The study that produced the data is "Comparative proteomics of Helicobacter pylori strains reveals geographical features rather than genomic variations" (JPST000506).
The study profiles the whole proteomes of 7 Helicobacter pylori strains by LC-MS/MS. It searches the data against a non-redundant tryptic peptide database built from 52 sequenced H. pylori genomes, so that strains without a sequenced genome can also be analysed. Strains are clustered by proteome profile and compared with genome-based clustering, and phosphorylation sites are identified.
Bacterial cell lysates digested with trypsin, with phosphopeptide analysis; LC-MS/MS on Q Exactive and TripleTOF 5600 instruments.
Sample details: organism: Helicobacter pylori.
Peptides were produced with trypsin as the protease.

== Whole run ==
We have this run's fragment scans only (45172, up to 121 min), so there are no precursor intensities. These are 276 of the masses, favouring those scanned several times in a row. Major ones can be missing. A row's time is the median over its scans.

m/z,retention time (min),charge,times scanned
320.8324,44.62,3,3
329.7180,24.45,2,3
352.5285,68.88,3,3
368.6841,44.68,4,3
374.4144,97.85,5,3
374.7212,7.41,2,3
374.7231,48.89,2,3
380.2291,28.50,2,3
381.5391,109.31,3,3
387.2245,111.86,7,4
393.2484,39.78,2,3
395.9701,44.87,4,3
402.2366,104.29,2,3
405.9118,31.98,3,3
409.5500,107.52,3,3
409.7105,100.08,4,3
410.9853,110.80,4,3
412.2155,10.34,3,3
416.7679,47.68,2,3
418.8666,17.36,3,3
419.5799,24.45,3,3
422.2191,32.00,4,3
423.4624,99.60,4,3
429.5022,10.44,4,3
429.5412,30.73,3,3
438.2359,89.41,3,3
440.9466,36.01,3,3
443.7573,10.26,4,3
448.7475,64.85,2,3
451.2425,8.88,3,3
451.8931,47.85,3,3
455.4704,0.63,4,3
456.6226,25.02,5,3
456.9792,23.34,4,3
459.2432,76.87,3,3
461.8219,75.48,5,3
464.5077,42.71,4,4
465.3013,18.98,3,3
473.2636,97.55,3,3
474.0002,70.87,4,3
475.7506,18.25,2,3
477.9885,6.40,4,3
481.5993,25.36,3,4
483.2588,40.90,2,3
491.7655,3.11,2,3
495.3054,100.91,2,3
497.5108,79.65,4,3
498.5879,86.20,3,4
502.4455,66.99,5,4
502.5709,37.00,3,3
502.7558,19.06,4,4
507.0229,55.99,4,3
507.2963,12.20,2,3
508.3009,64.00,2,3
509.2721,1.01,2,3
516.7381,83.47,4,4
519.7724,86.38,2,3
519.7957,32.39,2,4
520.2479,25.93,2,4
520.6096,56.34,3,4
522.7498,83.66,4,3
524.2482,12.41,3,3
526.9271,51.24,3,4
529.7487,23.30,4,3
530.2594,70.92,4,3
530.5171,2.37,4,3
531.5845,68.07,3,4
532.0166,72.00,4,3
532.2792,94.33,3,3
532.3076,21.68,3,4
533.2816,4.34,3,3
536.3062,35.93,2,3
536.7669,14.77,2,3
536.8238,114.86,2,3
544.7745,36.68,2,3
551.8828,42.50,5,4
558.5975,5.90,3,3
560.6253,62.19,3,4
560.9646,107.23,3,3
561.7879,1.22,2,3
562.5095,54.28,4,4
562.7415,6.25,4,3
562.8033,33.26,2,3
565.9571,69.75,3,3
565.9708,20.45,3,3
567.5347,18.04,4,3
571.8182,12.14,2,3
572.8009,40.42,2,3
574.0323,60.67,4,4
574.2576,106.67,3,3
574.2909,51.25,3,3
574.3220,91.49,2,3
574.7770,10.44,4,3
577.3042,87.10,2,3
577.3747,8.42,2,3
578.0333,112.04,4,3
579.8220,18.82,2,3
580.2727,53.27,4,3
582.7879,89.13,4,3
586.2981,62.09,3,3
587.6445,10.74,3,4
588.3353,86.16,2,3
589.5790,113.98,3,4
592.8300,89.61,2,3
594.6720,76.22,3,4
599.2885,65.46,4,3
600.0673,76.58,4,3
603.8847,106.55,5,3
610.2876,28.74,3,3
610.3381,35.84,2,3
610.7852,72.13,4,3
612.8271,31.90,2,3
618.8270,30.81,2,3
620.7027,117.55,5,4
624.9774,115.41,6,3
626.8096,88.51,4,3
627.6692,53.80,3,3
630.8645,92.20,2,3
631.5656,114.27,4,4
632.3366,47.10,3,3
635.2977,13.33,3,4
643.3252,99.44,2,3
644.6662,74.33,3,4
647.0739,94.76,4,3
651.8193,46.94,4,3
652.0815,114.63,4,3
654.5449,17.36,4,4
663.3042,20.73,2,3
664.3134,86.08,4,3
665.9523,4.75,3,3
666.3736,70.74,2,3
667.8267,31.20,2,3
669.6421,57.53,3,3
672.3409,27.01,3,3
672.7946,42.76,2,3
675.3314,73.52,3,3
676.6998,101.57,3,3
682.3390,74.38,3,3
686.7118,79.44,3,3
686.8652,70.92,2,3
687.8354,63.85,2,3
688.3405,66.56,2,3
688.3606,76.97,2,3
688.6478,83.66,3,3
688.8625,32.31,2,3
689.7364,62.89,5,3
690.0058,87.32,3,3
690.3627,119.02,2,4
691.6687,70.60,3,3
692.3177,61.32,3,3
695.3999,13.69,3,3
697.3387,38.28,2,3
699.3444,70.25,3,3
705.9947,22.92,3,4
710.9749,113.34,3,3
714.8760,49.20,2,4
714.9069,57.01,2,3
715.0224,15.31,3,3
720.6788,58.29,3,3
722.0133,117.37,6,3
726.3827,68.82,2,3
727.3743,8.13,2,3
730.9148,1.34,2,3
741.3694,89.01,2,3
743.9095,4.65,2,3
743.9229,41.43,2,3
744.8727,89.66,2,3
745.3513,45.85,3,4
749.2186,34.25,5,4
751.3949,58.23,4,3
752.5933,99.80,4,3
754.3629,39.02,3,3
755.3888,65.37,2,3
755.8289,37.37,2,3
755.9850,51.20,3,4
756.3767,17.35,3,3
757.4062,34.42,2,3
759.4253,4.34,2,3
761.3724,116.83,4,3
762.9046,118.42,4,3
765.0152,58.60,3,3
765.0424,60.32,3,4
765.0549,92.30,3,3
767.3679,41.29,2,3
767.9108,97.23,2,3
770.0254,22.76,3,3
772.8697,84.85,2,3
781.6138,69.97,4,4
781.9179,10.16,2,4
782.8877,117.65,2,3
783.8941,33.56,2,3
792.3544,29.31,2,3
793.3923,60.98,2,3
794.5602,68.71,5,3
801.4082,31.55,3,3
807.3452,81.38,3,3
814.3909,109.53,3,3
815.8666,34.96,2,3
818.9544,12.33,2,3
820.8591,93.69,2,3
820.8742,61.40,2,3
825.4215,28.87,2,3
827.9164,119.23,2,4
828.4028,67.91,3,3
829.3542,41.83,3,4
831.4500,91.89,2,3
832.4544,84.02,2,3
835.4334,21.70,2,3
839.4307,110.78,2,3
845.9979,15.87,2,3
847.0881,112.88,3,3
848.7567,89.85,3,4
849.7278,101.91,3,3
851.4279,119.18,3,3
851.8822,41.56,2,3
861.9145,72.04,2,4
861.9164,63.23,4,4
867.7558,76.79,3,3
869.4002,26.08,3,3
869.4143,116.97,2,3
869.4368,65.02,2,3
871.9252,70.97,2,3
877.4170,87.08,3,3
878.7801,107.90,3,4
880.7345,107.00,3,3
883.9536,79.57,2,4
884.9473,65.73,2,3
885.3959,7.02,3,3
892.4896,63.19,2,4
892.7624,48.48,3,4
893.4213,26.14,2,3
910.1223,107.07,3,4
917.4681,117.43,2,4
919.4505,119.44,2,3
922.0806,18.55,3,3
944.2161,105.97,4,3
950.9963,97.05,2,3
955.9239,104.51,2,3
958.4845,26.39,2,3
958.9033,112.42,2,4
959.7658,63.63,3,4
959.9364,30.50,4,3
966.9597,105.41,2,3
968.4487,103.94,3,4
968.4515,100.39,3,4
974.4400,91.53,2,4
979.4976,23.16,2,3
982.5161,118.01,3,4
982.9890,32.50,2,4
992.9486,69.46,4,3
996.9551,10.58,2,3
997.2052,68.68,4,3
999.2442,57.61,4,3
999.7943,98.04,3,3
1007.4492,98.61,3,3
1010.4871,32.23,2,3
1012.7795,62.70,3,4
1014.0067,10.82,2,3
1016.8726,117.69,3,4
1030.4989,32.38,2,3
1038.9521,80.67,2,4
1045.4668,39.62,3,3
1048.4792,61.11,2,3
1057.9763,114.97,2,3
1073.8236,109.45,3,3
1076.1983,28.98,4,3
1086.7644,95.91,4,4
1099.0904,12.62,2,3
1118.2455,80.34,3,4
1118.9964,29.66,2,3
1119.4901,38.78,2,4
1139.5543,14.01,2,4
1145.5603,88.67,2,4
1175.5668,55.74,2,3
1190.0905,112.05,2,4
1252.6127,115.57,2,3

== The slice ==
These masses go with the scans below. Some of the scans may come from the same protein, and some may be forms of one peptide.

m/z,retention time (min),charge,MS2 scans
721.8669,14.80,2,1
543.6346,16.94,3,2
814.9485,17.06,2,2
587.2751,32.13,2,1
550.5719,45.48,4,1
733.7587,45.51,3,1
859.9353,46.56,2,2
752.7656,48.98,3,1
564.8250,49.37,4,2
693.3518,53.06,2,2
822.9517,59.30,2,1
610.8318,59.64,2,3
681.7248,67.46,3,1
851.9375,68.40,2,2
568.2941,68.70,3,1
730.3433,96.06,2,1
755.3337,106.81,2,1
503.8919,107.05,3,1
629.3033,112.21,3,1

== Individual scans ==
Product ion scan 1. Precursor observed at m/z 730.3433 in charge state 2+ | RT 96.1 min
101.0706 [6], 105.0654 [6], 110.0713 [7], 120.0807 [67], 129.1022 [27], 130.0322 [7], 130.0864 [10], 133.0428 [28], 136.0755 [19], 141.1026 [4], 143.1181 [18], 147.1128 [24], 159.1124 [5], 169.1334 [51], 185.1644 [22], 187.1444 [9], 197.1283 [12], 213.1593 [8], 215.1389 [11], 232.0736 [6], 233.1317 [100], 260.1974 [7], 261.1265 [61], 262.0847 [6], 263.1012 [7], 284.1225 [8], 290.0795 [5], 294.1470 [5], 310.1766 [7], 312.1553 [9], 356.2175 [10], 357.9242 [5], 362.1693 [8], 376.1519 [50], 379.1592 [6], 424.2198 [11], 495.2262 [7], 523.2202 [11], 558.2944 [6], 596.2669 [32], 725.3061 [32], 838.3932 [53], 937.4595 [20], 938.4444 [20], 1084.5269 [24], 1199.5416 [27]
Putative peptide: M(ox)LDFVLEGDNYK [confident]
Identified fragments: 120.08 (immonium F), 129.10 (y1-H2O), 130.09 (y1-NH3), 136.08 (immonium Y), 147.11 (y1), 185.16 (internal VL-CO), 197.13 (b2-CH4SO), 213.16 (internal VL), 233.13 (a2), 261.13 (b2), 263.10 (internal DF), 310.18 (y2), 312.16 (b3-CH4SO), 362.17 (internal DFV), 376.15 (b3), 424.22 (y3), 495.23 (a4), 523.22 (b4), 558.29 (b5-CH4SO), 596.27 (y5), 725.31 (y6), 838.39 (y7), 937.46 (y8), 1084.53 (y9), 1199.54 (y10)

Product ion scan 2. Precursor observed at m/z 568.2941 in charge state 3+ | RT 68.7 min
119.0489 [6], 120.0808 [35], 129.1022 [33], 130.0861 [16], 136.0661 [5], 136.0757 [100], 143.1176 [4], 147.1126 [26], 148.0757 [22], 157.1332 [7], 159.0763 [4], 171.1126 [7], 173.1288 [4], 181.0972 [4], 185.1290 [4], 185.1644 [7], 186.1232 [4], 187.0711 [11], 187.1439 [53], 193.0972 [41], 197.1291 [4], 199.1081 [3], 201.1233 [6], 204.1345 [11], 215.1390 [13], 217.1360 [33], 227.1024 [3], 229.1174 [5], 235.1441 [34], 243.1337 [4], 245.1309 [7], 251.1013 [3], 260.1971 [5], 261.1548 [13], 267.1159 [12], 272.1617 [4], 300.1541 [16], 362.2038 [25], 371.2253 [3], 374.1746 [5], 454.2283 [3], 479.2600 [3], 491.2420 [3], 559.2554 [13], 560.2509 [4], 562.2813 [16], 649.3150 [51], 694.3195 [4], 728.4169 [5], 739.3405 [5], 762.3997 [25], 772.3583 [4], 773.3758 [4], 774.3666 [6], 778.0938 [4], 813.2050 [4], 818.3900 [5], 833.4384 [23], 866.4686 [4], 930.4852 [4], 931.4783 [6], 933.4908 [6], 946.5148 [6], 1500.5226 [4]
Putative peptide: MLEANPTLALSAETGGK [confident]
Identified fragments: 129.10 (y1-H2O), 130.09 (y1-NH3), 147.11 (y1), 186.12 (y2-H2O), 204.13 (y2), 217.14 (a2), 245.13 (b2), 261.15 (y3), 272.16 (internal ALS), 362.20 (y4), 374.17 (b3), 491.24 (y5), 559.26 (b5), 562.28 (y6), 649.32 (y7), 739.34 (b7-H2O), 762.40 (y8), 833.44 (y9), 946.51 (y10)

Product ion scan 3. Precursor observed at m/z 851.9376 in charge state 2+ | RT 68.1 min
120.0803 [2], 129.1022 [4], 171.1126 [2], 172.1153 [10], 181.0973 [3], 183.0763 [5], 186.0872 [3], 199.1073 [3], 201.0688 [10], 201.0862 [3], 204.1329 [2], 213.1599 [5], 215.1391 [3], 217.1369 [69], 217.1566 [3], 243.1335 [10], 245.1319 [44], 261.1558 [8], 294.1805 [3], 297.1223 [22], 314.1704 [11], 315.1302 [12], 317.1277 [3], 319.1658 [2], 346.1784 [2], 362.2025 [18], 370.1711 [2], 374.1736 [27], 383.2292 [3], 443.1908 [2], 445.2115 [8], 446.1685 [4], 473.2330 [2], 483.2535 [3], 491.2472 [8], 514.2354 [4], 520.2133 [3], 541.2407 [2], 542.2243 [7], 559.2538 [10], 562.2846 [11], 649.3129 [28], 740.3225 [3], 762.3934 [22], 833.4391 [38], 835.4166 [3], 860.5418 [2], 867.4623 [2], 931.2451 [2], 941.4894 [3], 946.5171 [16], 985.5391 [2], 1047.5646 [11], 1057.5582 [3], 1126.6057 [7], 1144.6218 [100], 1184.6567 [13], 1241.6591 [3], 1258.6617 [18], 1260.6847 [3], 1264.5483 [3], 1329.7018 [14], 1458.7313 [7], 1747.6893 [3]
The same neutral mass as scan 2, in a different charge state. The peaks in common include that scan's y3, y4, y5, y6, y7, y8, y9 and y10.
Putative peptide: MLEANPTLALSAETGGK [confident]
Identified fragments: 129.10 (y1-H2O), 171.11 (internal PT-CO), 181.10 (internal PT-H2O), 183.08 (internal EA-H2O), 186.09 (internal AN), 199.11 (internal PT), 201.09 (internal EA), 204.13 (y2), 215.14 (internal TL), 217.14 (a2), 243.13 (internal LE), 245.13 (b2), 261.16 (y3), 314.17 (internal LEA), 315.13 (internal EAN), 346.18 (a3), 362.20 (y4), 374.17 (b3), 383.23 (internal PTLA), 445.21 (b4), 473.23 (y5-H2O), 491.25 (y5), 541.24 (b5-H2O), 542.22 (b5-NH3), 559.25 (b5), 562.28 (y6), 649.31 (y7), 740.32 (b7-NH3), 762.39 (y8), 833.44 (y9), 946.52 (y10), 1047.56 (y11), 1126.61 (y12-H2O), 1144.62 (y12), 1258.66 (y13), 1329.70 (y14), 1458.73 (y15)

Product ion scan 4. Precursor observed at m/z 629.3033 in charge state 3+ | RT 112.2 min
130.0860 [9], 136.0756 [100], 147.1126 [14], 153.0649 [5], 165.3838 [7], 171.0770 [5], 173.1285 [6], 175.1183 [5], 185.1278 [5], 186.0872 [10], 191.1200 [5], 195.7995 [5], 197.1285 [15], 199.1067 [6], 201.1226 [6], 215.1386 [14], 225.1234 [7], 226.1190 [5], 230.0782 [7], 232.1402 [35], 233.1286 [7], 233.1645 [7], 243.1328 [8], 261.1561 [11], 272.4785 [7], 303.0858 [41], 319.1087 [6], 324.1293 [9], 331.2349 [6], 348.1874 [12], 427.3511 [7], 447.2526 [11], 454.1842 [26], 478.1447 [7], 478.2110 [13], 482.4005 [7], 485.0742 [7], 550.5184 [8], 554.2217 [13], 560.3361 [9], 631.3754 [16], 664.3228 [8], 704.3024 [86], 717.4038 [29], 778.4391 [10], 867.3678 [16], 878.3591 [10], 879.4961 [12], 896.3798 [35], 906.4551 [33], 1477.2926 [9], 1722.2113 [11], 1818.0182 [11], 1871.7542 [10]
Putative peptide: MHNAPILELYPEMDGR [confident]
Identified fragments: 136.08 (immonium Y), 175.12 (y1), 186.09 (internal NA), 215.14 (internal LE-CO), 225.12 (internal LE-H2O), 232.14 (y2), 243.13 (internal LE), 454.18 (b4), 478.21 (y4), 664.32 (b6), 704.30 (y6), 867.37 (y7), 906.46 (b8)

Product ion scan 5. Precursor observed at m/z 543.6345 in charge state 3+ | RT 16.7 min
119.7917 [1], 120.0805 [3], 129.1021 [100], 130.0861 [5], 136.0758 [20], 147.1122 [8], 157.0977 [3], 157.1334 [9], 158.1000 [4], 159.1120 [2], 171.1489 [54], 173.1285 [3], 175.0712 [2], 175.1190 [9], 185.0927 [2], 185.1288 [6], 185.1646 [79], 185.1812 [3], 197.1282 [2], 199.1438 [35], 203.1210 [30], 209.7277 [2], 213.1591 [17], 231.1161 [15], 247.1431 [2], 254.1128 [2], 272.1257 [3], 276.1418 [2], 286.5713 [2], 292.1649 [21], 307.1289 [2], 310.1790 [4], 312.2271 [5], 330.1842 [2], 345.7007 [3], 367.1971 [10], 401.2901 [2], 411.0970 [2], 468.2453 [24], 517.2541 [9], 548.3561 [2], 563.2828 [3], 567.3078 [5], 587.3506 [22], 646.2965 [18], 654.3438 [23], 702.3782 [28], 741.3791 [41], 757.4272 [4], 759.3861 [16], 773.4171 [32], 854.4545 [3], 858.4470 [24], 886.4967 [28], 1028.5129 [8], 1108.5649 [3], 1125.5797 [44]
Putative peptide: VIYKPSSLSSVTGYK [confident]
Identified fragments: 129.10 (y1-H2O), 130.09 (y1-NH3), 136.08 (immonium Y), 147.11 (y1), 185.16 (a2), 213.16 (b2), 254.11 (internal PSS-H2O), 272.13 (internal PSS), 292.16 (y2-H2O), 310.18 (y2), 367.20 (y3), 468.25 (y4), 563.28 (y11++), 567.31 (y5), 654.34 (y6), 741.38 (y7), 757.43 (b7-H2O), 854.45 (y8), 1028.51 (y10), 1108.56 (y11-NH3), 1125.58 (y11)

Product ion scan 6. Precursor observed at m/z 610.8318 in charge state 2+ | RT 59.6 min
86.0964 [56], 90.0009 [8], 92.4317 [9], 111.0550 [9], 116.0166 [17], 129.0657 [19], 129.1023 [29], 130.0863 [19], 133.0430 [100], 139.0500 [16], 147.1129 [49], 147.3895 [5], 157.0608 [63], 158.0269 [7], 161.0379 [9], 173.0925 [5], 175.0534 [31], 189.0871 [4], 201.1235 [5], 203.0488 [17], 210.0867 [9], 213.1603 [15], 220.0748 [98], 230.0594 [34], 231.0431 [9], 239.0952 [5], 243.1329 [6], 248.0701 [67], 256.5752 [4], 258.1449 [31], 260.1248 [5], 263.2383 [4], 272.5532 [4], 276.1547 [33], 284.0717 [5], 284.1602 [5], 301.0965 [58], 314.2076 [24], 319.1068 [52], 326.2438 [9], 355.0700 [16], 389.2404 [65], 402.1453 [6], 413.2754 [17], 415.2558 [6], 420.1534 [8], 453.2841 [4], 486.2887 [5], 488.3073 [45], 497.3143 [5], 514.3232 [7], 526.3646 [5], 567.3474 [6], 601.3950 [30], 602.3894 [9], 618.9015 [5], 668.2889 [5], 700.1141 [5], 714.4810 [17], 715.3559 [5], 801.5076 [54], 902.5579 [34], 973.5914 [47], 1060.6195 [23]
Putative peptide: C(cam)SATSLLVLEK [tentative] / C(cam)SATSILVLEK [tentative]
Leucine and isoleucine cannot be told apart here.
Identified fragments for the first candidate: 86.10 (immonium L/I), 129.10 (y1-H2O), 130.09 (y1-NH3), 133.04 (a1), 147.11 (y1), 173.09 (internal AT), 189.09 (internal TS), 201.12 (internal SL), 213.16 (internal LV), 220.07 (a2), 230.06 (b2-H2O), 243.13 (internal LE), 248.07 (b2), 258.14 (y2-H2O), 260.12 (internal SAT), 276.15 (y2), 301.10 (b3-H2O), 314.21 (internal SLL), 319.11 (b3), 326.24 (internal LLV), 389.24 (y3), 402.15 (b4-H2O), 413.28 (internal SLLV), 415.26 (internal TSLL), 420.15 (b4), 488.31 (y4), 601.40 (y5), 714.48 (y6), 801.51 (y7), 902.56 (y8), 973.59 (y9), 1060.62 (y10)

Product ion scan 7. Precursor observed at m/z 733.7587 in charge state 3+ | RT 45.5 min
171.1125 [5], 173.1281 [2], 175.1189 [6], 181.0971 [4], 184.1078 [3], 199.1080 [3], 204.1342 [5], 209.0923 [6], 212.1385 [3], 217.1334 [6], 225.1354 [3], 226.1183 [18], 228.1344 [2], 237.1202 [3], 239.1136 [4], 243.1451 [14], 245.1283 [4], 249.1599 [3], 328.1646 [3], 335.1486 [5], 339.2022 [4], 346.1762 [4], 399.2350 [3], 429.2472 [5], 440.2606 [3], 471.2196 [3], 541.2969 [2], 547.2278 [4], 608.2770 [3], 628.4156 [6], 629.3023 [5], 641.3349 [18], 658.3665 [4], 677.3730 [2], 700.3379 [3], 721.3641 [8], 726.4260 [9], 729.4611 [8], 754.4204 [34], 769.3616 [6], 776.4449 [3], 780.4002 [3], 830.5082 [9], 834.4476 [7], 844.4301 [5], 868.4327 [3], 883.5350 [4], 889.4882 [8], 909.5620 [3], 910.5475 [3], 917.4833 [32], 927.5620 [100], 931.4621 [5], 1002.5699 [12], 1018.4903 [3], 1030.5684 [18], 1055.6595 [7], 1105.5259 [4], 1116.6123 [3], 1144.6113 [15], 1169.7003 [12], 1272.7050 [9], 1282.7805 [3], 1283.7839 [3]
Putative peptide: RIEAGNIYINKPTTGAIVLR [confident]
Identified fragments: 171.11 (internal PT-CO), 175.12 (y1), 181.10 (internal PT-H2O), 199.11 (internal PT), 228.13 (internal NI), 243.15 (internal NK), 399.24 (b3), 541.30 (internal PTTGAI), 628.42 (y6), 641.33 (b6), 726.43 (a7), 729.46 (y7), 754.42 (b7), 830.51 (y8), 889.49 (a8), 917.48 (b8), 927.56 (y9), 1002.57 (a9), 1030.57 (b9), 1055.66 (y10), 1116.61 (a10), 1144.61 (b10), 1169.70 (y11), 1272.71 (b11), 1282.78 (y12), 1283.78 (y12 M+1)

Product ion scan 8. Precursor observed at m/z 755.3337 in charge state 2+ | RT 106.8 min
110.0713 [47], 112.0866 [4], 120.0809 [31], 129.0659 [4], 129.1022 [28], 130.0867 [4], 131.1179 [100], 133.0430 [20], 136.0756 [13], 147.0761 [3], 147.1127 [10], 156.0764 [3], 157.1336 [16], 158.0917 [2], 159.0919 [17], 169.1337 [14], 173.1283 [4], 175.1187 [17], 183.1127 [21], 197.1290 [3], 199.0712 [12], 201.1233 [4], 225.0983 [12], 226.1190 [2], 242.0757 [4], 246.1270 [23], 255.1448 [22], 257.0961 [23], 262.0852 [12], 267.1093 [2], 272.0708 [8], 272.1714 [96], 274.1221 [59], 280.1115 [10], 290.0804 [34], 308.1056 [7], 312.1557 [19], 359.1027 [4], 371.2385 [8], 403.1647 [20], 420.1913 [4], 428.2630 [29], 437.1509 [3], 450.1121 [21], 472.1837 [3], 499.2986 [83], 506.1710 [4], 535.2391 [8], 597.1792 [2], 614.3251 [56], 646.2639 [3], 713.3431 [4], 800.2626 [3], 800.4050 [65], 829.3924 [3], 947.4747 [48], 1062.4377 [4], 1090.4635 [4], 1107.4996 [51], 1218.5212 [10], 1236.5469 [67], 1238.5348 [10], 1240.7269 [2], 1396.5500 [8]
Putative peptide: LC(cam)EC(cam)FWDAGVPR [confident]
Identified fragments: 112.09 (immonium R-NH3), 120.08 (immonium F), 129.07 (internal AG), 133.04 (immonium C(cam)), 158.09 (y1-NH3), 159.09 (immonium W), 169.13 (internal VP-CO), 175.12 (y1), 197.13 (internal VP), 246.13 (a2), 255.14 (y2-NH3), 262.09 (internal C(cam)E-CO), 272.07 (internal C(cam)E-H2O), 272.17 (y2), 274.12 (b2), 280.11 (internal C(cam)F-CO), 290.08 (internal C(cam)E), 308.11 (internal C(cam)F), 371.24 (y3), 403.16 (b3), 428.26 (y4), 437.15 (internal EC(cam)F), 450.11 (internal C(cam)EC(cam)), 499.30 (y5), 597.18 (internal C(cam)EC(cam)F), 614.33 (y6), 800.41 (y7), 947.47 (y8), 1107.50 (y9), 1236.55 (y10)

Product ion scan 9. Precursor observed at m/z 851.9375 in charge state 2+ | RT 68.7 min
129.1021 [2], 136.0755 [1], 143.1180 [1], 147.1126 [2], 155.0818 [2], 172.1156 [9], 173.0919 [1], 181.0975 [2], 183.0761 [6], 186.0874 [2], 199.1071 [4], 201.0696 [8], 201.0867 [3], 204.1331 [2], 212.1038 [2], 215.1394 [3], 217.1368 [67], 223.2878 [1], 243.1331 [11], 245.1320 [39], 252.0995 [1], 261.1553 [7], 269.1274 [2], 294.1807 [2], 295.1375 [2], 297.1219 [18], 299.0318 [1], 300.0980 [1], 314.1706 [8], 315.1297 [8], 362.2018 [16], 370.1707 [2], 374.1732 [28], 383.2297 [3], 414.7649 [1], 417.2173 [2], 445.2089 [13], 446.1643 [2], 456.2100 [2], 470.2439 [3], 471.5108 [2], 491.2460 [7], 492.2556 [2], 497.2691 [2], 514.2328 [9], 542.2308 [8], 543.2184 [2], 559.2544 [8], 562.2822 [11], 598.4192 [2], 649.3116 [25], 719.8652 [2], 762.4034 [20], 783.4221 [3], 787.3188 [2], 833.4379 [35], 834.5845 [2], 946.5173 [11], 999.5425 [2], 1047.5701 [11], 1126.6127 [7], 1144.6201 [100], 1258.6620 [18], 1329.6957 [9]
Same neutral mass as scan 2, in a different charge state and at about the same time. Shared peaks include that scan's y3, y4, y5, y6, y7, y8, y9 and y10.
Putative peptide: MLEANPTLALSAETGGK [confident]
Identified fragments: 129.10 (y1-H2O), 147.11 (y1), 173.09 (internal EA-CO), 181.10 (internal PT-H2O), 183.08 (internal EA-H2O), 186.09 (internal AN), 199.11 (internal PT), 201.09 (internal EA), 204.13 (y2), 212.10 (internal NP), 215.14 (internal TL), 217.14 (a2), 243.13 (internal LE), 245.13 (b2), 261.16 (y3), 314.17 (internal LEA), 315.13 (internal EAN), 362.20 (y4), 374.17 (b3), 383.23 (internal PTLA), 417.22 (y9++), 445.21 (b4), 491.25 (y5), 542.23 (b5-NH3), 559.25 (b5), 562.28 (y6), 649.31 (y7), 762.40 (y8), 833.44 (y9), 946.52 (y10), 1047.57 (y11), 1126.61 (y12-H2O), 1144.62 (y12), 1258.66 (y13), 1329.70 (y14)

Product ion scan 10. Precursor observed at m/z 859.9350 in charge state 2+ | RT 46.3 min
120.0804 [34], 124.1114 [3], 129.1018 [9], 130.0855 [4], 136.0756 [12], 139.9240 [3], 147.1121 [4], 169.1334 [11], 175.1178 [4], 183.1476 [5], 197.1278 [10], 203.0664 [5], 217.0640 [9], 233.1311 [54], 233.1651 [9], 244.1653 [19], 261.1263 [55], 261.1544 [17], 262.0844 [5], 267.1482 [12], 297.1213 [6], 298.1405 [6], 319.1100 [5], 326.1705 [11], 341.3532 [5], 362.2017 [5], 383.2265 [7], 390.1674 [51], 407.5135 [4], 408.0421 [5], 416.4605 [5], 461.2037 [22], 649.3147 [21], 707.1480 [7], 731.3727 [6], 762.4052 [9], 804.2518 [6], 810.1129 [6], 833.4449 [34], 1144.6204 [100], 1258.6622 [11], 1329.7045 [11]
Compared with scan 3, the neutral mass is about 15.99 Da heavier. The peaks in common include that scan's y3, y4, y7, y8, y9, y12, y13 and y14. Moved by the same mass: that scan's b2 to 261.13, b3 to 390.17, b4 to 461.20.
Putative peptide: M(ox)LEANPTLALSAETGGK [confident]
Identified fragments: 129.10 (y1-H2O), 130.09 (y1-NH3), 147.11 (y1), 197.13 (b2-CH4SO), 233.13 (a2), 261.13 (b2), 261.15 (y3), 326.17 (b3-CH4SO), 362.20 (y4), 383.23 (internal PTLA), 390.17 (b3), 461.20 (b4), 649.31 (y7), 762.41 (y8), 833.44 (y9), 1144.62 (y12), 1258.66 (y13), 1329.70 (y14)

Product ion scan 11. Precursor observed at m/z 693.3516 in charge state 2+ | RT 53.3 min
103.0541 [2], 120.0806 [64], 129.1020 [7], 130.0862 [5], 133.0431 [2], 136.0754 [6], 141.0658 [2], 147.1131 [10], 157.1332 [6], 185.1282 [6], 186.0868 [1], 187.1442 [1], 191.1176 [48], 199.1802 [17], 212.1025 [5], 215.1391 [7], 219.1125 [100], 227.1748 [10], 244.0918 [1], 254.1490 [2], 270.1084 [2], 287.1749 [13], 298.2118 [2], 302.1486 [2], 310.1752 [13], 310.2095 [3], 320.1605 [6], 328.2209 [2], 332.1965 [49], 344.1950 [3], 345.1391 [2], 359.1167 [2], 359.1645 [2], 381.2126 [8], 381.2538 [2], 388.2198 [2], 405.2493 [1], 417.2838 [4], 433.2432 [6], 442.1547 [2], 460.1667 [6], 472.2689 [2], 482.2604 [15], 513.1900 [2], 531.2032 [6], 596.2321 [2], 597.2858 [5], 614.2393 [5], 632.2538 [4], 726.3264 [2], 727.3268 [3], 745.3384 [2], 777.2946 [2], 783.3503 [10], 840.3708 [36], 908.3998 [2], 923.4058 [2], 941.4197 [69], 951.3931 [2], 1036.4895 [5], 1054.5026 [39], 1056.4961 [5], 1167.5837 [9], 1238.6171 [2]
Putative peptide: FAILTGGEDTAYK [confident]
Identified fragments: 120.08 (immonium F), 129.10 (y1-H2O), 130.09 (y1-NH3), 136.08 (immonium Y), 147.11 (y1), 157.13 (internal AI-CO), 185.13 (internal AI), 187.14 (internal LT-CO), 191.12 (a2), 199.18 (internal IL-CO), 215.14 (internal LT), 219.11 (b2), 227.17 (internal IL), 244.09 (internal GGE), 298.21 (internal AIL), 310.18 (y2), 310.21 (internal ILT-H2O), 328.22 (internal ILT), 332.20 (b3), 345.14 (internal TGGE), 359.12 (internal GGED), 381.21 (y3), 482.26 (y4), 597.29 (y5), 726.33 (y6), 783.35 (y7), 840.37 (y8), 923.41 (y9-H2O), 941.42 (y9), 1036.49 (y10-H2O), 1054.50 (y10), 1167.58 (y11), 1238.62 (y12)

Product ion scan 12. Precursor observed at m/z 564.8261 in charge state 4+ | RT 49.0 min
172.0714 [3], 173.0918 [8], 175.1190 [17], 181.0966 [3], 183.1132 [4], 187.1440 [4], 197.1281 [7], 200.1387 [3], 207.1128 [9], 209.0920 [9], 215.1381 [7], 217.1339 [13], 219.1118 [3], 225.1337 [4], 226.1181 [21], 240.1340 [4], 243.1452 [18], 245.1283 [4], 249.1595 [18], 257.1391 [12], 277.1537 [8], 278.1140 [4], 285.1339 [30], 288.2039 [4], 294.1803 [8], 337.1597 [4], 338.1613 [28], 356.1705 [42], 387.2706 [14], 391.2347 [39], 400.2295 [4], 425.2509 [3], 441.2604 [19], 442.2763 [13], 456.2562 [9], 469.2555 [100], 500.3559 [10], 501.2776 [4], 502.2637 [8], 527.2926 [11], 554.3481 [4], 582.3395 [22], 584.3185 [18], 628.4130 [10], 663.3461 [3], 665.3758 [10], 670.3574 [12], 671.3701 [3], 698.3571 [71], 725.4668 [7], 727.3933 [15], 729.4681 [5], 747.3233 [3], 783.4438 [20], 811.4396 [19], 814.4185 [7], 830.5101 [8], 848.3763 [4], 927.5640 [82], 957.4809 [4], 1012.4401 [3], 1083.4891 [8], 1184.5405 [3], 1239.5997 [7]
Relative to scan 7, the neutral mass is about 57.02 Da heavier. The peaks in common include that scan's y1, y6, y7, y8 and y9. Shifted by that mass: scan 7's b3 to 456.26, b6 to 698.36, b7 to 811.44.
Putative peptide: (cam)-RIEAGNIYINKPTTGAIVLR [leaning]
Identified fragments: 175.12 (y1), 288.20 (y2), 387.27 (y3), 456.26 (b3), 500.36 (y4), 527.29 (b4), 584.32 (b5), 628.41 (y6), 665.38 (b11++), 698.36 (b6), 729.47 (y7), 783.44 (a7), 811.44 (b7), 830.51 (y8), 927.56 (y9), 957.48 (b8-NH3)

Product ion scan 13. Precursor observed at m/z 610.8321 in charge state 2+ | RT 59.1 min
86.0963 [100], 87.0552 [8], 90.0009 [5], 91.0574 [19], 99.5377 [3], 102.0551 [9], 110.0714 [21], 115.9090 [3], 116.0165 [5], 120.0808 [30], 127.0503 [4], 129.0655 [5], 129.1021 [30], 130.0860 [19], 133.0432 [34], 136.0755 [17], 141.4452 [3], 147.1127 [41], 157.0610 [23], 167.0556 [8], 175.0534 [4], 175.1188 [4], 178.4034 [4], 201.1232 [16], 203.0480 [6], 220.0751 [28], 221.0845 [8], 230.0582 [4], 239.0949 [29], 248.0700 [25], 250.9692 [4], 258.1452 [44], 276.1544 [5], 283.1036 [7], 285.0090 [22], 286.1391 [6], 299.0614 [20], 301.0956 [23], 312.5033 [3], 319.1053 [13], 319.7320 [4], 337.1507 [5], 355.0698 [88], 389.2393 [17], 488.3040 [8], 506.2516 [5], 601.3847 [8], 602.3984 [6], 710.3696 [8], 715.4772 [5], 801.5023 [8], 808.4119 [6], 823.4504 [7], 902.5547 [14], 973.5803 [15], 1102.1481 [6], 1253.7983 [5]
Putative peptide: C(cam)SATSLLVLEK [tentative] / C(cam)SATSILVLEK [tentative]
Leucine and isoleucine cannot be told apart here.
Identified fragments for the first candidate: 86.10 (immonium L/I), 102.06 (immonium E), 129.10 (y1-H2O), 130.09 (y1-NH3), 133.04 (a1), 147.11 (y1), 201.12 (internal SL), 220.08 (a2), 230.06 (b2-H2O), 248.07 (b2), 258.15 (y2-H2O), 276.15 (y2), 301.10 (b3-H2O), 319.11 (b3), 389.24 (y3), 488.30 (y4), 601.38 (y5), 801.50 (y7), 902.55 (y8), 973.58 (y9)

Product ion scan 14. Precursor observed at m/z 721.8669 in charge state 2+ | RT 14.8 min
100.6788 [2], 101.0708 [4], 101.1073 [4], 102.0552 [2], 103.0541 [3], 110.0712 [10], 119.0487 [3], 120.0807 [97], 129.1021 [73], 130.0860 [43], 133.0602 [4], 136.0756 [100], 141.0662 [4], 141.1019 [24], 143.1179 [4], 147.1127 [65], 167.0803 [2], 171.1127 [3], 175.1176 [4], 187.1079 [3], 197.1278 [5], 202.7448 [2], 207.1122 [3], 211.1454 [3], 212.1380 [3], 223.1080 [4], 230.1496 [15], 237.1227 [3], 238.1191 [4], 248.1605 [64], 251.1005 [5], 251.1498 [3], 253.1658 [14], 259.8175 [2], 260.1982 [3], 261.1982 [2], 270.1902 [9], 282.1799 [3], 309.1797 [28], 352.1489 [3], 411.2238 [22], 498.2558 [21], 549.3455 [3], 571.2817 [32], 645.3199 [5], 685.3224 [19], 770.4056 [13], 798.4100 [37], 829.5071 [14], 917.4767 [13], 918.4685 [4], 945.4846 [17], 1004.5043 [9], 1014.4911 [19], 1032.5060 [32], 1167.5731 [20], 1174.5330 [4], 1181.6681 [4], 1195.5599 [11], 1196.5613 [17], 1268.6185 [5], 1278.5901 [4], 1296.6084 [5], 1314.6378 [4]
Putative peptide: IRGEDNLFSYTK [confident]
Identified fragments: 101.11 (immonium K), 102.06 (immonium E), 120.08 (immonium F), 129.10 (y1-H2O), 130.09 (y1-NH3), 136.08 (immonium Y), 147.11 (y1), 223.11 (internal SY-CO), 230.15 (y2-H2O), 248.16 (y2), 251.10 (internal SY), 253.17 (b2-NH3), 270.19 (b2), 352.15 (internal SYT), 411.22 (y3), 498.26 (y4), 571.28 (b5), 645.32 (y5), 685.32 (b6), 798.41 (b7), 917.48 (a8), 945.48 (b8), 1014.49 (b9-H2O), 1032.51 (b9), 1167.57 (a10), 1195.56 (b10), 1196.56 (b10 M+1), 1268.62 (a11), 1278.59 (b11-H2O), 1296.61 (b11)

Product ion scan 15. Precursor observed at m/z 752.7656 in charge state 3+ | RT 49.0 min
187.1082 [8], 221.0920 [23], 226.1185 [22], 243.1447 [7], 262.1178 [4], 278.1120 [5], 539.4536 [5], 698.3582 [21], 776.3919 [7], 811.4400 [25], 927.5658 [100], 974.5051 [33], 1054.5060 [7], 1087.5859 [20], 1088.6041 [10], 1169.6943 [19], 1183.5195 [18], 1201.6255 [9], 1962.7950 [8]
Putative peptide: (cam)-RIEAGNIYINKPTTGAIVLR [doubtful] / RIE(cam)AGNIYINKPTTGAIVLR [doubtful]
The fragments leave the site open.
Identified fragments for the first candidate: 243.14 (internal NK), 698.36 (b6), 811.44 (b7), 927.57 (y9), 974.51 (b8), 1087.59 (b9), 1169.69 (y11), 1201.63 (b10)

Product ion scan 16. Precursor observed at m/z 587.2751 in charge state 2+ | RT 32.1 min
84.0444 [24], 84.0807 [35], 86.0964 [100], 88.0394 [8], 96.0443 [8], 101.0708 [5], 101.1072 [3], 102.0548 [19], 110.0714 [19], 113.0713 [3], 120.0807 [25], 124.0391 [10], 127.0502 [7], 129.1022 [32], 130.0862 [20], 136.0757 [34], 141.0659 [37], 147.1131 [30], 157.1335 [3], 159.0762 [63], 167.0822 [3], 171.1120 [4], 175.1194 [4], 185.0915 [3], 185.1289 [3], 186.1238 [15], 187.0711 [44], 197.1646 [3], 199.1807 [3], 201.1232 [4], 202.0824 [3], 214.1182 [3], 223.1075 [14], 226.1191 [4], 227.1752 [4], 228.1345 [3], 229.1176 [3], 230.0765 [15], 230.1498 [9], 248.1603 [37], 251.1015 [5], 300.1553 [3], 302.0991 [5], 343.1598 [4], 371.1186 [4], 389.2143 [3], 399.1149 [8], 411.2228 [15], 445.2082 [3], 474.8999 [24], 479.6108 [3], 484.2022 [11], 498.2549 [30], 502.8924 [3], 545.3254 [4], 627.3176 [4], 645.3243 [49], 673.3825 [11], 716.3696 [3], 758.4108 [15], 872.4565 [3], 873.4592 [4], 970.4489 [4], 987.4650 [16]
Against scan 14, the neutral mass is about 269.18 Da lighter. Shared peaks include scan 14's y1, y2, y3, y4 and y5. Shifted by that mass: scan 14's b5 to 302.10 (b3 here).
Putative peptide: GEDNLFSYTK [confident]
Identified fragments: 84.04 (immonium E-H2O), 84.08 (immonium K-NH3), 86.10 (immonium L/I), 88.04 (immonium D), 101.11 (immonium K), 102.05 (immonium E), 120.08 (immonium F), 129.10 (y1-H2O), 130.09 (y1-NH3), 136.08 (immonium Y), 147.11 (y1), 159.08 (a2), 187.07 (b2), 202.08 (internal DN-CO), 223.11 (internal SY-CO), 228.13 (internal NL), 230.08 (internal DN), 230.15 (y2-H2O), 248.16 (y2), 251.10 (internal SY), 302.10 (b3), 343.16 (internal DNL), 399.11 (b4-NH3), 411.22 (y3), 498.25 (y4), 627.32 (y5-H2O), 645.32 (y5), 758.41 (y6), 872.46 (y7), 970.45 (y8-NH3), 987.47 (y8)

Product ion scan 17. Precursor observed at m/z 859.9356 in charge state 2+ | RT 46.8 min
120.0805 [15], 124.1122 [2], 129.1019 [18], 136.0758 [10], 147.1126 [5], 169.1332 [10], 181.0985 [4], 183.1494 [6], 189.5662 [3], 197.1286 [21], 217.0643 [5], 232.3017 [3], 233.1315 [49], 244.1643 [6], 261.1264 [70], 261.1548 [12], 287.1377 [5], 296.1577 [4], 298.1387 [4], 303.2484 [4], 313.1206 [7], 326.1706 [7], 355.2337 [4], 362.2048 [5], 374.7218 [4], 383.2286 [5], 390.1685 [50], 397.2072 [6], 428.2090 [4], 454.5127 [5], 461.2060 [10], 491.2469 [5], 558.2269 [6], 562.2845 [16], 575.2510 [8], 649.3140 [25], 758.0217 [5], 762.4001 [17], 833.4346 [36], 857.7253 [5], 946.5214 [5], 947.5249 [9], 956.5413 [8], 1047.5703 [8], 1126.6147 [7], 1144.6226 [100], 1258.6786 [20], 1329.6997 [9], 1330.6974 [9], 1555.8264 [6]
The same precursor as scan 10. Recurring here: that scan's y3, y4, y7, y8, y9, y12, y13 and y14.
Putative peptide: M(ox)LEANPTLALSAETGGK [confident]
Identified fragments: 129.10 (y1-H2O), 147.11 (y1), 197.13 (b2-CH4SO), 233.13 (a2), 261.13 (b2), 261.15 (y3), 326.17 (b3-CH4SO), 362.20 (y4), 383.23 (internal PTLA), 390.17 (b3), 397.21 (b4-CH4SO), 461.21 (b4), 491.25 (y5), 558.23 (b5-NH3), 562.28 (y6), 575.25 (b5), 649.31 (y7), 762.40 (y8), 833.43 (y9), 946.52 (y10), 1047.57 (y11), 1126.61 (y12-H2O), 1144.62 (y12), 1258.68 (y13), 1329.70 (y14), 1330.70 (y14 M+1)

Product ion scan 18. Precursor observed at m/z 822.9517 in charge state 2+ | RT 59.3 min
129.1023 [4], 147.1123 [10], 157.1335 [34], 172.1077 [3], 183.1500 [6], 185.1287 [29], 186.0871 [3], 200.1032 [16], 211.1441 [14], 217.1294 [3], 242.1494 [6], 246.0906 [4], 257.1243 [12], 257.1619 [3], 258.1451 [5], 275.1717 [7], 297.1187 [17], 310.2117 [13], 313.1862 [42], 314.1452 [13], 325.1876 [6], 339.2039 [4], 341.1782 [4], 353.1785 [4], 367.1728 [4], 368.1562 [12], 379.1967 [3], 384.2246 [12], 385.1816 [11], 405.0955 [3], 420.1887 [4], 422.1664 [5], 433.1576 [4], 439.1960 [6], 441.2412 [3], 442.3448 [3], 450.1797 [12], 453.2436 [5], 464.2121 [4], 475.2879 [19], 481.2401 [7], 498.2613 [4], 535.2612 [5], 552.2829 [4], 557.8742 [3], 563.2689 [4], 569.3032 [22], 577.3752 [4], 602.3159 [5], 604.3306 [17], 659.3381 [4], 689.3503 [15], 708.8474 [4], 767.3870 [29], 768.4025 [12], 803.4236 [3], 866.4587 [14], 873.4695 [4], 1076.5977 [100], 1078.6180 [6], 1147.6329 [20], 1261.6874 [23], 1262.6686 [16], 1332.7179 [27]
Putative peptide: ALQANAPIVYESLQK [confident]
Identified fragments: 129.10 (y1-H2O), 147.11 (y1), 157.13 (a2), 172.11 (internal QA-CO), 183.15 (internal PI-CO), 185.13 (b2), 186.09 (internal AN), 200.10 (internal QA), 211.14 (internal PI), 242.15 (internal LQ), 257.12 (internal ANA), 257.16 (y2-H2O), 258.15 (y2-NH3), 275.17 (y2), 310.21 (internal PIV), 313.19 (b3), 314.15 (internal QAN), 384.22 (b4), 385.18 (internal QANA), 475.29 (y4), 481.24 (b5-NH3), 498.26 (b5), 552.28 (b6-NH3), 569.30 (b6), 602.32 (internal PIVYE), 604.33 (y5), 689.35 (internal PIVYES), 767.39 (y6), 866.46 (y7), 1076.60 (y9), 1147.63 (y10), 1261.69 (y11), 1332.72 (y12)

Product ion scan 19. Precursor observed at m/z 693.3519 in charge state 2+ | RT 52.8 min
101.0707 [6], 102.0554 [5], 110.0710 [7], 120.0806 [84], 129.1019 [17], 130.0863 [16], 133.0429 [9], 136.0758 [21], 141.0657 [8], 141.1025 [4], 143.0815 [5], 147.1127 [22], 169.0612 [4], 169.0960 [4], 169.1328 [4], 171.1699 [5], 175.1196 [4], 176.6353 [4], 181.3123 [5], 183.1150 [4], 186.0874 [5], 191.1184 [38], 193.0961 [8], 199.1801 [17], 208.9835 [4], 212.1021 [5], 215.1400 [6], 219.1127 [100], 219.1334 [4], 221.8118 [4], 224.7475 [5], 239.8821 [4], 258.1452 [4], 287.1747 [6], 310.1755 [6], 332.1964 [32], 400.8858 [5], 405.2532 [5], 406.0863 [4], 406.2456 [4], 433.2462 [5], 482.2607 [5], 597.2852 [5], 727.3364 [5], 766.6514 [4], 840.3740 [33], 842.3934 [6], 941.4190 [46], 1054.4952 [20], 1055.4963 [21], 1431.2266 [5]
Same precursor as scan 11. Recurring here: that scan's b3, y1, y2, y4, y5, y8, y9 and y10.
Putative peptide: FAILTGGEDTAYK [confident]
Identified fragments: 102.06 (immonium E), 120.08 (immonium F), 129.10 (y1-H2O), 130.09 (y1-NH3), 136.08 (immonium Y), 147.11 (y1), 191.12 (a2), 215.14 (internal LT), 219.11 (b2), 310.18 (y2), 332.20 (b3), 482.26 (y4), 597.29 (y5), 840.37 (y8), 941.42 (y9), 1054.50 (y10), 1055.50 (y10 M+1)

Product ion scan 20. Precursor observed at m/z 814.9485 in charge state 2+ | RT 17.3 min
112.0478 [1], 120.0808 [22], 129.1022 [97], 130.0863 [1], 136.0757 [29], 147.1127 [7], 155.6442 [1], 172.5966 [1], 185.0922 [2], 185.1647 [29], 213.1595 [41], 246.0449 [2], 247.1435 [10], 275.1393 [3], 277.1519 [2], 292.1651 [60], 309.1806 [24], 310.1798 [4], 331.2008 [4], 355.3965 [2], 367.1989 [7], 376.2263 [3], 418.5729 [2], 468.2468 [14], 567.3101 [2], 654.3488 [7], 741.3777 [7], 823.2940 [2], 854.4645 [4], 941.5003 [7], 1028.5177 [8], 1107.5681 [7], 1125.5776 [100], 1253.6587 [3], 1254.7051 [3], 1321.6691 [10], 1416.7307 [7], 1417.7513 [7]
The same neutral mass as scan 5, in a different charge state. Recurring here: that scan's y3, y4, y5, y6, y7, y8, y10 and y11.
Putative peptide: VIYKPSSLSSVTGYK [confident]
Identified fragments: 129.10 (y1-H2O), 130.09 (y1-NH3), 136.08 (immonium Y), 147.11 (y1), 185.09 (internal PS), 185.16 (a2), 213.16 (b2), 292.17 (y2-H2O), 310.18 (y2), 367.20 (y3), 376.23 (b3), 468.25 (y4), 567.31 (y5), 654.35 (y6), 741.38 (y7), 854.46 (y8), 941.50 (y9), 1028.52 (y10), 1107.57 (y11-H2O), 1125.58 (y11), 1253.66 (y12), 1416.73 (y13)

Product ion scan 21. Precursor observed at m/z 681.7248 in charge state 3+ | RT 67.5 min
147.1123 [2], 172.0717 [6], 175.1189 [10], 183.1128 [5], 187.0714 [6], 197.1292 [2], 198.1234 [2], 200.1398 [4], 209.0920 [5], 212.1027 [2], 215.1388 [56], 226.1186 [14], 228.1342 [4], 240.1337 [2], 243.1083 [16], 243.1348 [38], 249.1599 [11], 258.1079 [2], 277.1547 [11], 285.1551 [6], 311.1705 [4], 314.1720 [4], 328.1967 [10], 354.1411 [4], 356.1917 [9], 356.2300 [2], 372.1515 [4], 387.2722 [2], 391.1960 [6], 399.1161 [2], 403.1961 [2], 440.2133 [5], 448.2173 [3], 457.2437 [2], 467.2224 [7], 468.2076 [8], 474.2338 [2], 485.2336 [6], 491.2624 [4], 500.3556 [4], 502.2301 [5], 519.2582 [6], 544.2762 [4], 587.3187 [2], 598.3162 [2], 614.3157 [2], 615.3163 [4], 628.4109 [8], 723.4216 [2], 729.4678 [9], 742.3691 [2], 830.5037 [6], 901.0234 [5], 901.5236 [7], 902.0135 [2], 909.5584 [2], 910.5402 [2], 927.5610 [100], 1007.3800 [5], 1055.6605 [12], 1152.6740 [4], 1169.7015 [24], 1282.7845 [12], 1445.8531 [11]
Against scan 7, the neutral mass is about 156.10 Da lighter. The peaks in common include scan 7's y1, y6, y7, y8, y9, y10, y11 and y12. Shifted by that mass: that scan's b3 to 243.13 (b2 here), b6 to 485.23 (b5 here), b7 to 598.32 (b6 here).
Putative peptide: IEAGNIYINKPTTGAIVLR [confident]
Identified fragments: 172.07 (internal GN), 175.12 (y1), 200.14 (internal NI-CO), 215.14 (a2), 228.13 (internal NI), 243.11 (internal AGN), 243.13 (b2), 249.16 (internal IY-CO), 258.11 (internal EAG), 277.15 (internal IY), 285.16 (internal GNI), 314.17 (b3), 356.19 (internal AGNI), 356.23 (y7-H2O++), 372.15 (internal EAGN), 387.27 (y3), 391.20 (internal NIY), 448.22 (internal GNIY), 457.24 (a5), 467.22 (b5-H2O), 468.21 (b5-NH3), 485.23 (b5), 500.36 (y4), 598.32 (b6), 628.41 (y6), 723.42 (y13++), 729.47 (y7), 830.50 (y8), 901.02 (y17++), 901.52 (y17++ M+1), 909.56 (y9-H2O), 910.54 (y9-NH3), 927.56 (y9), 1055.66 (y10), 1152.67 (y11-NH3), 1169.70 (y11), 1282.78 (y12), 1445.85 (y13)

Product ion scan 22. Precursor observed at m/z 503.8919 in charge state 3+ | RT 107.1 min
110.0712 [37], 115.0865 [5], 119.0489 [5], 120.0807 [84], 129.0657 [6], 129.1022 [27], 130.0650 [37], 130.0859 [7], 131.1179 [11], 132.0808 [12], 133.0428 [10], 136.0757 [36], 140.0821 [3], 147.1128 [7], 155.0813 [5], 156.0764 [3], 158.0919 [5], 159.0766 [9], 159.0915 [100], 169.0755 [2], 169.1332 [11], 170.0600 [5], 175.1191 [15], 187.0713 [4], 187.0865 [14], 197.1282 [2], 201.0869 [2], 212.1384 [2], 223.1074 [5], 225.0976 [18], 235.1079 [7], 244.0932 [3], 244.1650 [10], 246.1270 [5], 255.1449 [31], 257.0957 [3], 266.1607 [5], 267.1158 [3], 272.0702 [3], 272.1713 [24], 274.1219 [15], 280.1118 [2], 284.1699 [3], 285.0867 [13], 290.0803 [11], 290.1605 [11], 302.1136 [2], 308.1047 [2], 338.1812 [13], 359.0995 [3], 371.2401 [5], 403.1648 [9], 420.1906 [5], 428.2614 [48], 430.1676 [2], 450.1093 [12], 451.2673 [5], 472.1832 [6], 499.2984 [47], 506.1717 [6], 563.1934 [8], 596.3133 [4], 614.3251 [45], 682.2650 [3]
The same neutral mass as scan 8, in a different charge state and at about the same time. The peaks in common include scan 8's b2, b3, y1, y2, y3, y4, y5 and y6.
Putative peptide: LC(cam)EC(cam)FWDAGVPR [confident]
Identified fragments: 120.08 (immonium F), 129.07 (internal AG), 133.04 (immonium C(cam)), 158.09 (y1-NH3), 159.08 (internal DA-CO), 159.09 (immonium W), 169.13 (internal VP-CO), 175.12 (y1), 187.07 (internal DA), 197.13 (internal VP), 244.09 (internal DAG), 246.13 (a2), 255.14 (y2-NH3), 272.07 (internal C(cam)E-H2O), 272.17 (y2), 274.12 (b2), 280.11 (internal C(cam)F-CO), 290.08 (internal C(cam)E), 302.11 (internal WD), 308.10 (internal C(cam)F), 371.24 (y3), 403.16 (b3), 428.26 (y4), 450.11 (internal C(cam)EC(cam)), 499.30 (y5), 563.19 (b4), 596.31 (y6-H2O), 614.33 (y6)

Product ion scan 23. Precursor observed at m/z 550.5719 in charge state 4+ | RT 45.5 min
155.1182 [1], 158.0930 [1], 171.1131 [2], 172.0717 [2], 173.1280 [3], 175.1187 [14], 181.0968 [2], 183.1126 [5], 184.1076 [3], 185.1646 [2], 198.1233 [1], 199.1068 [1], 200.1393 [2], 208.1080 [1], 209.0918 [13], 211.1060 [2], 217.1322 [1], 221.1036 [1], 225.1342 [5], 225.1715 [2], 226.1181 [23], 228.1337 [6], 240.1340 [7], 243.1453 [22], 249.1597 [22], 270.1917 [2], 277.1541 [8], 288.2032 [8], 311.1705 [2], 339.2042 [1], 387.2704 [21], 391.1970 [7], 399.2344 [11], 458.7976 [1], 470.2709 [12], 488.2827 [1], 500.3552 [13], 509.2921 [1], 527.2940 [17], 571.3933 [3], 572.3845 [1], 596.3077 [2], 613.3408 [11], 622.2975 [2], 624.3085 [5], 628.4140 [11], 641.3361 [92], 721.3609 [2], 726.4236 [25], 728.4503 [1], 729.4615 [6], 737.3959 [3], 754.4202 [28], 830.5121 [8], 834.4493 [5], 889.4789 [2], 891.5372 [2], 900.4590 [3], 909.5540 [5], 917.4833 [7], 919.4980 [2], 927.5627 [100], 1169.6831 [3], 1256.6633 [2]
Same neutral mass as scan 7, at another charge and at about the same time. Recurring here: scan 7's b6, b7, b8, y1, y6, y7, y8 and y9.
Putative peptide: RIEAGNIYINKPTTGAIVLR [confident]
Identified fragments: 158.09 (y1-NH3), 171.11 (internal PT-CO), 172.07 (internal GN), 175.12 (y1), 181.10 (internal PT-H2O), 199.11 (internal PT), 200.14 (internal NI-CO), 228.13 (internal NI), 243.15 (internal NK), 249.16 (internal IY-CO), 270.19 (b2), 277.15 (internal IY), 288.20 (y2), 387.27 (y3), 391.20 (internal NIY), 399.23 (b3), 470.27 (b4), 500.36 (y4), 527.29 (b5), 571.39 (y5), 613.34 (a6), 624.31 (b6-NH3), 628.41 (y6), 641.34 (b6), 726.42 (a7), 729.46 (y7), 737.40 (b7-NH3), 754.42 (b7), 830.51 (y8), 900.46 (b8-NH3), 909.55 (y9-H2O), 917.48 (b8), 927.56 (y9)

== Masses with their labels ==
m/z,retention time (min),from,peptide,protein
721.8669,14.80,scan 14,IRGEDNLFSYTK,L-glutamate gamma-semialdehyde dehydrogenase (A0A6F8ESG6)
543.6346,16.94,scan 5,VIYKPSSLSSVTGYK,L-glutamate gamma-semialdehyde dehydrogenase (A0A6F8ESG6)
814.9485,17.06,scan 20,VIYKPSSLSSVTGYK,L-glutamate gamma-semialdehyde dehydrogenase (A0A6F8ESG6)
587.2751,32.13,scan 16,GEDNLFSYTK,L-glutamate gamma-semialdehyde dehydrogenase (A0A6F8ESG6)
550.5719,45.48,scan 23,RIEAGNIYINKPTTGAIVLR,L-glutamate gamma-semialdehyde dehydrogenase (A0A6F8ESG6)
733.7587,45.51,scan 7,RIEAGNIYINKPTTGAIVLR,L-glutamate gamma-semialdehyde dehydrogenase (A0A6F8ESG6)
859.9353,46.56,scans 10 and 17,M(ox)LEANPTLALSAETGGK,L-glutamate gamma-semialdehyde dehydrogenase (A0A6F8ESG6)
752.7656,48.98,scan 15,(cam)-RIEAGNIYINKPTTGAIVLR (only a guess),"L-glutamate gamma-semialdehyde dehydrogenase (A0A6F8ESG6), if the peptide is right"
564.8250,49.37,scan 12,(cam)-RIEAGNIYINKPTTGAIVLR (uncertain),"L-glutamate gamma-semialdehyde dehydrogenase (A0A6F8ESG6), if the peptide is right"
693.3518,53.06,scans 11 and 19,FAILTGGEDTAYK,L-glutamate gamma-semialdehyde dehydrogenase (A0A6F8ESG6)
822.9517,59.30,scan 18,ALQANAPIVYESLQK,L-glutamate gamma-semialdehyde dehydrogenase (A0A6F8ESG6)
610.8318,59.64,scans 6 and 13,C(cam)SATSLLVLEK (I or L uncertain),L-glutamate gamma-semialdehyde dehydrogenase (A0A6F8ESG6)
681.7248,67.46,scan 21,IEAGNIYINKPTTGAIVLR,L-glutamate gamma-semialdehyde dehydrogenase (A0A6F8ESG6)
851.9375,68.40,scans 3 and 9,MLEANPTLALSAETGGK,L-glutamate gamma-semialdehyde dehydrogenase (A0A6F8ESG6)
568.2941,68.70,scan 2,MLEANPTLALSAETGGK,L-glutamate gamma-semialdehyde dehydrogenase (A0A6F8ESG6)
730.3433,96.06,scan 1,M(ox)LDFVLEGDNYK,L-glutamate gamma-semialdehyde dehydrogenase (A0A6F8ESG6)
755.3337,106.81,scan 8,LC(cam)EC(cam)FWDAGVPR,L-glutamate gamma-semialdehyde dehydrogenase (A0A6F8ESG6)
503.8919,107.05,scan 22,LC(cam)EC(cam)FWDAGVPR,L-glutamate gamma-semialdehyde dehydrogenase (A0A6F8ESG6)
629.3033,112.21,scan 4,MHNAPILELYPEMDGR,L-glutamate gamma-semialdehyde dehydrogenase (A0A6F8ESG6)

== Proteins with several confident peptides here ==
- Scans 1, 2, 3, 4, 5, 6, 7, 8, 9, 10, 11, 13, 14, 16, 17, 18, 19, 20, 21, 22 and 23: 12 peptides of L-glutamate gamma-semialdehyde dehydrogenase (A0A6F8ESG6). These scans cover residues 322-333, 500-515, 664-690, 715-744, 774-784, 917-936, 1025-1036 and 1089-1103 of its 1185 residues. Scans 12 and 15 may belong here too.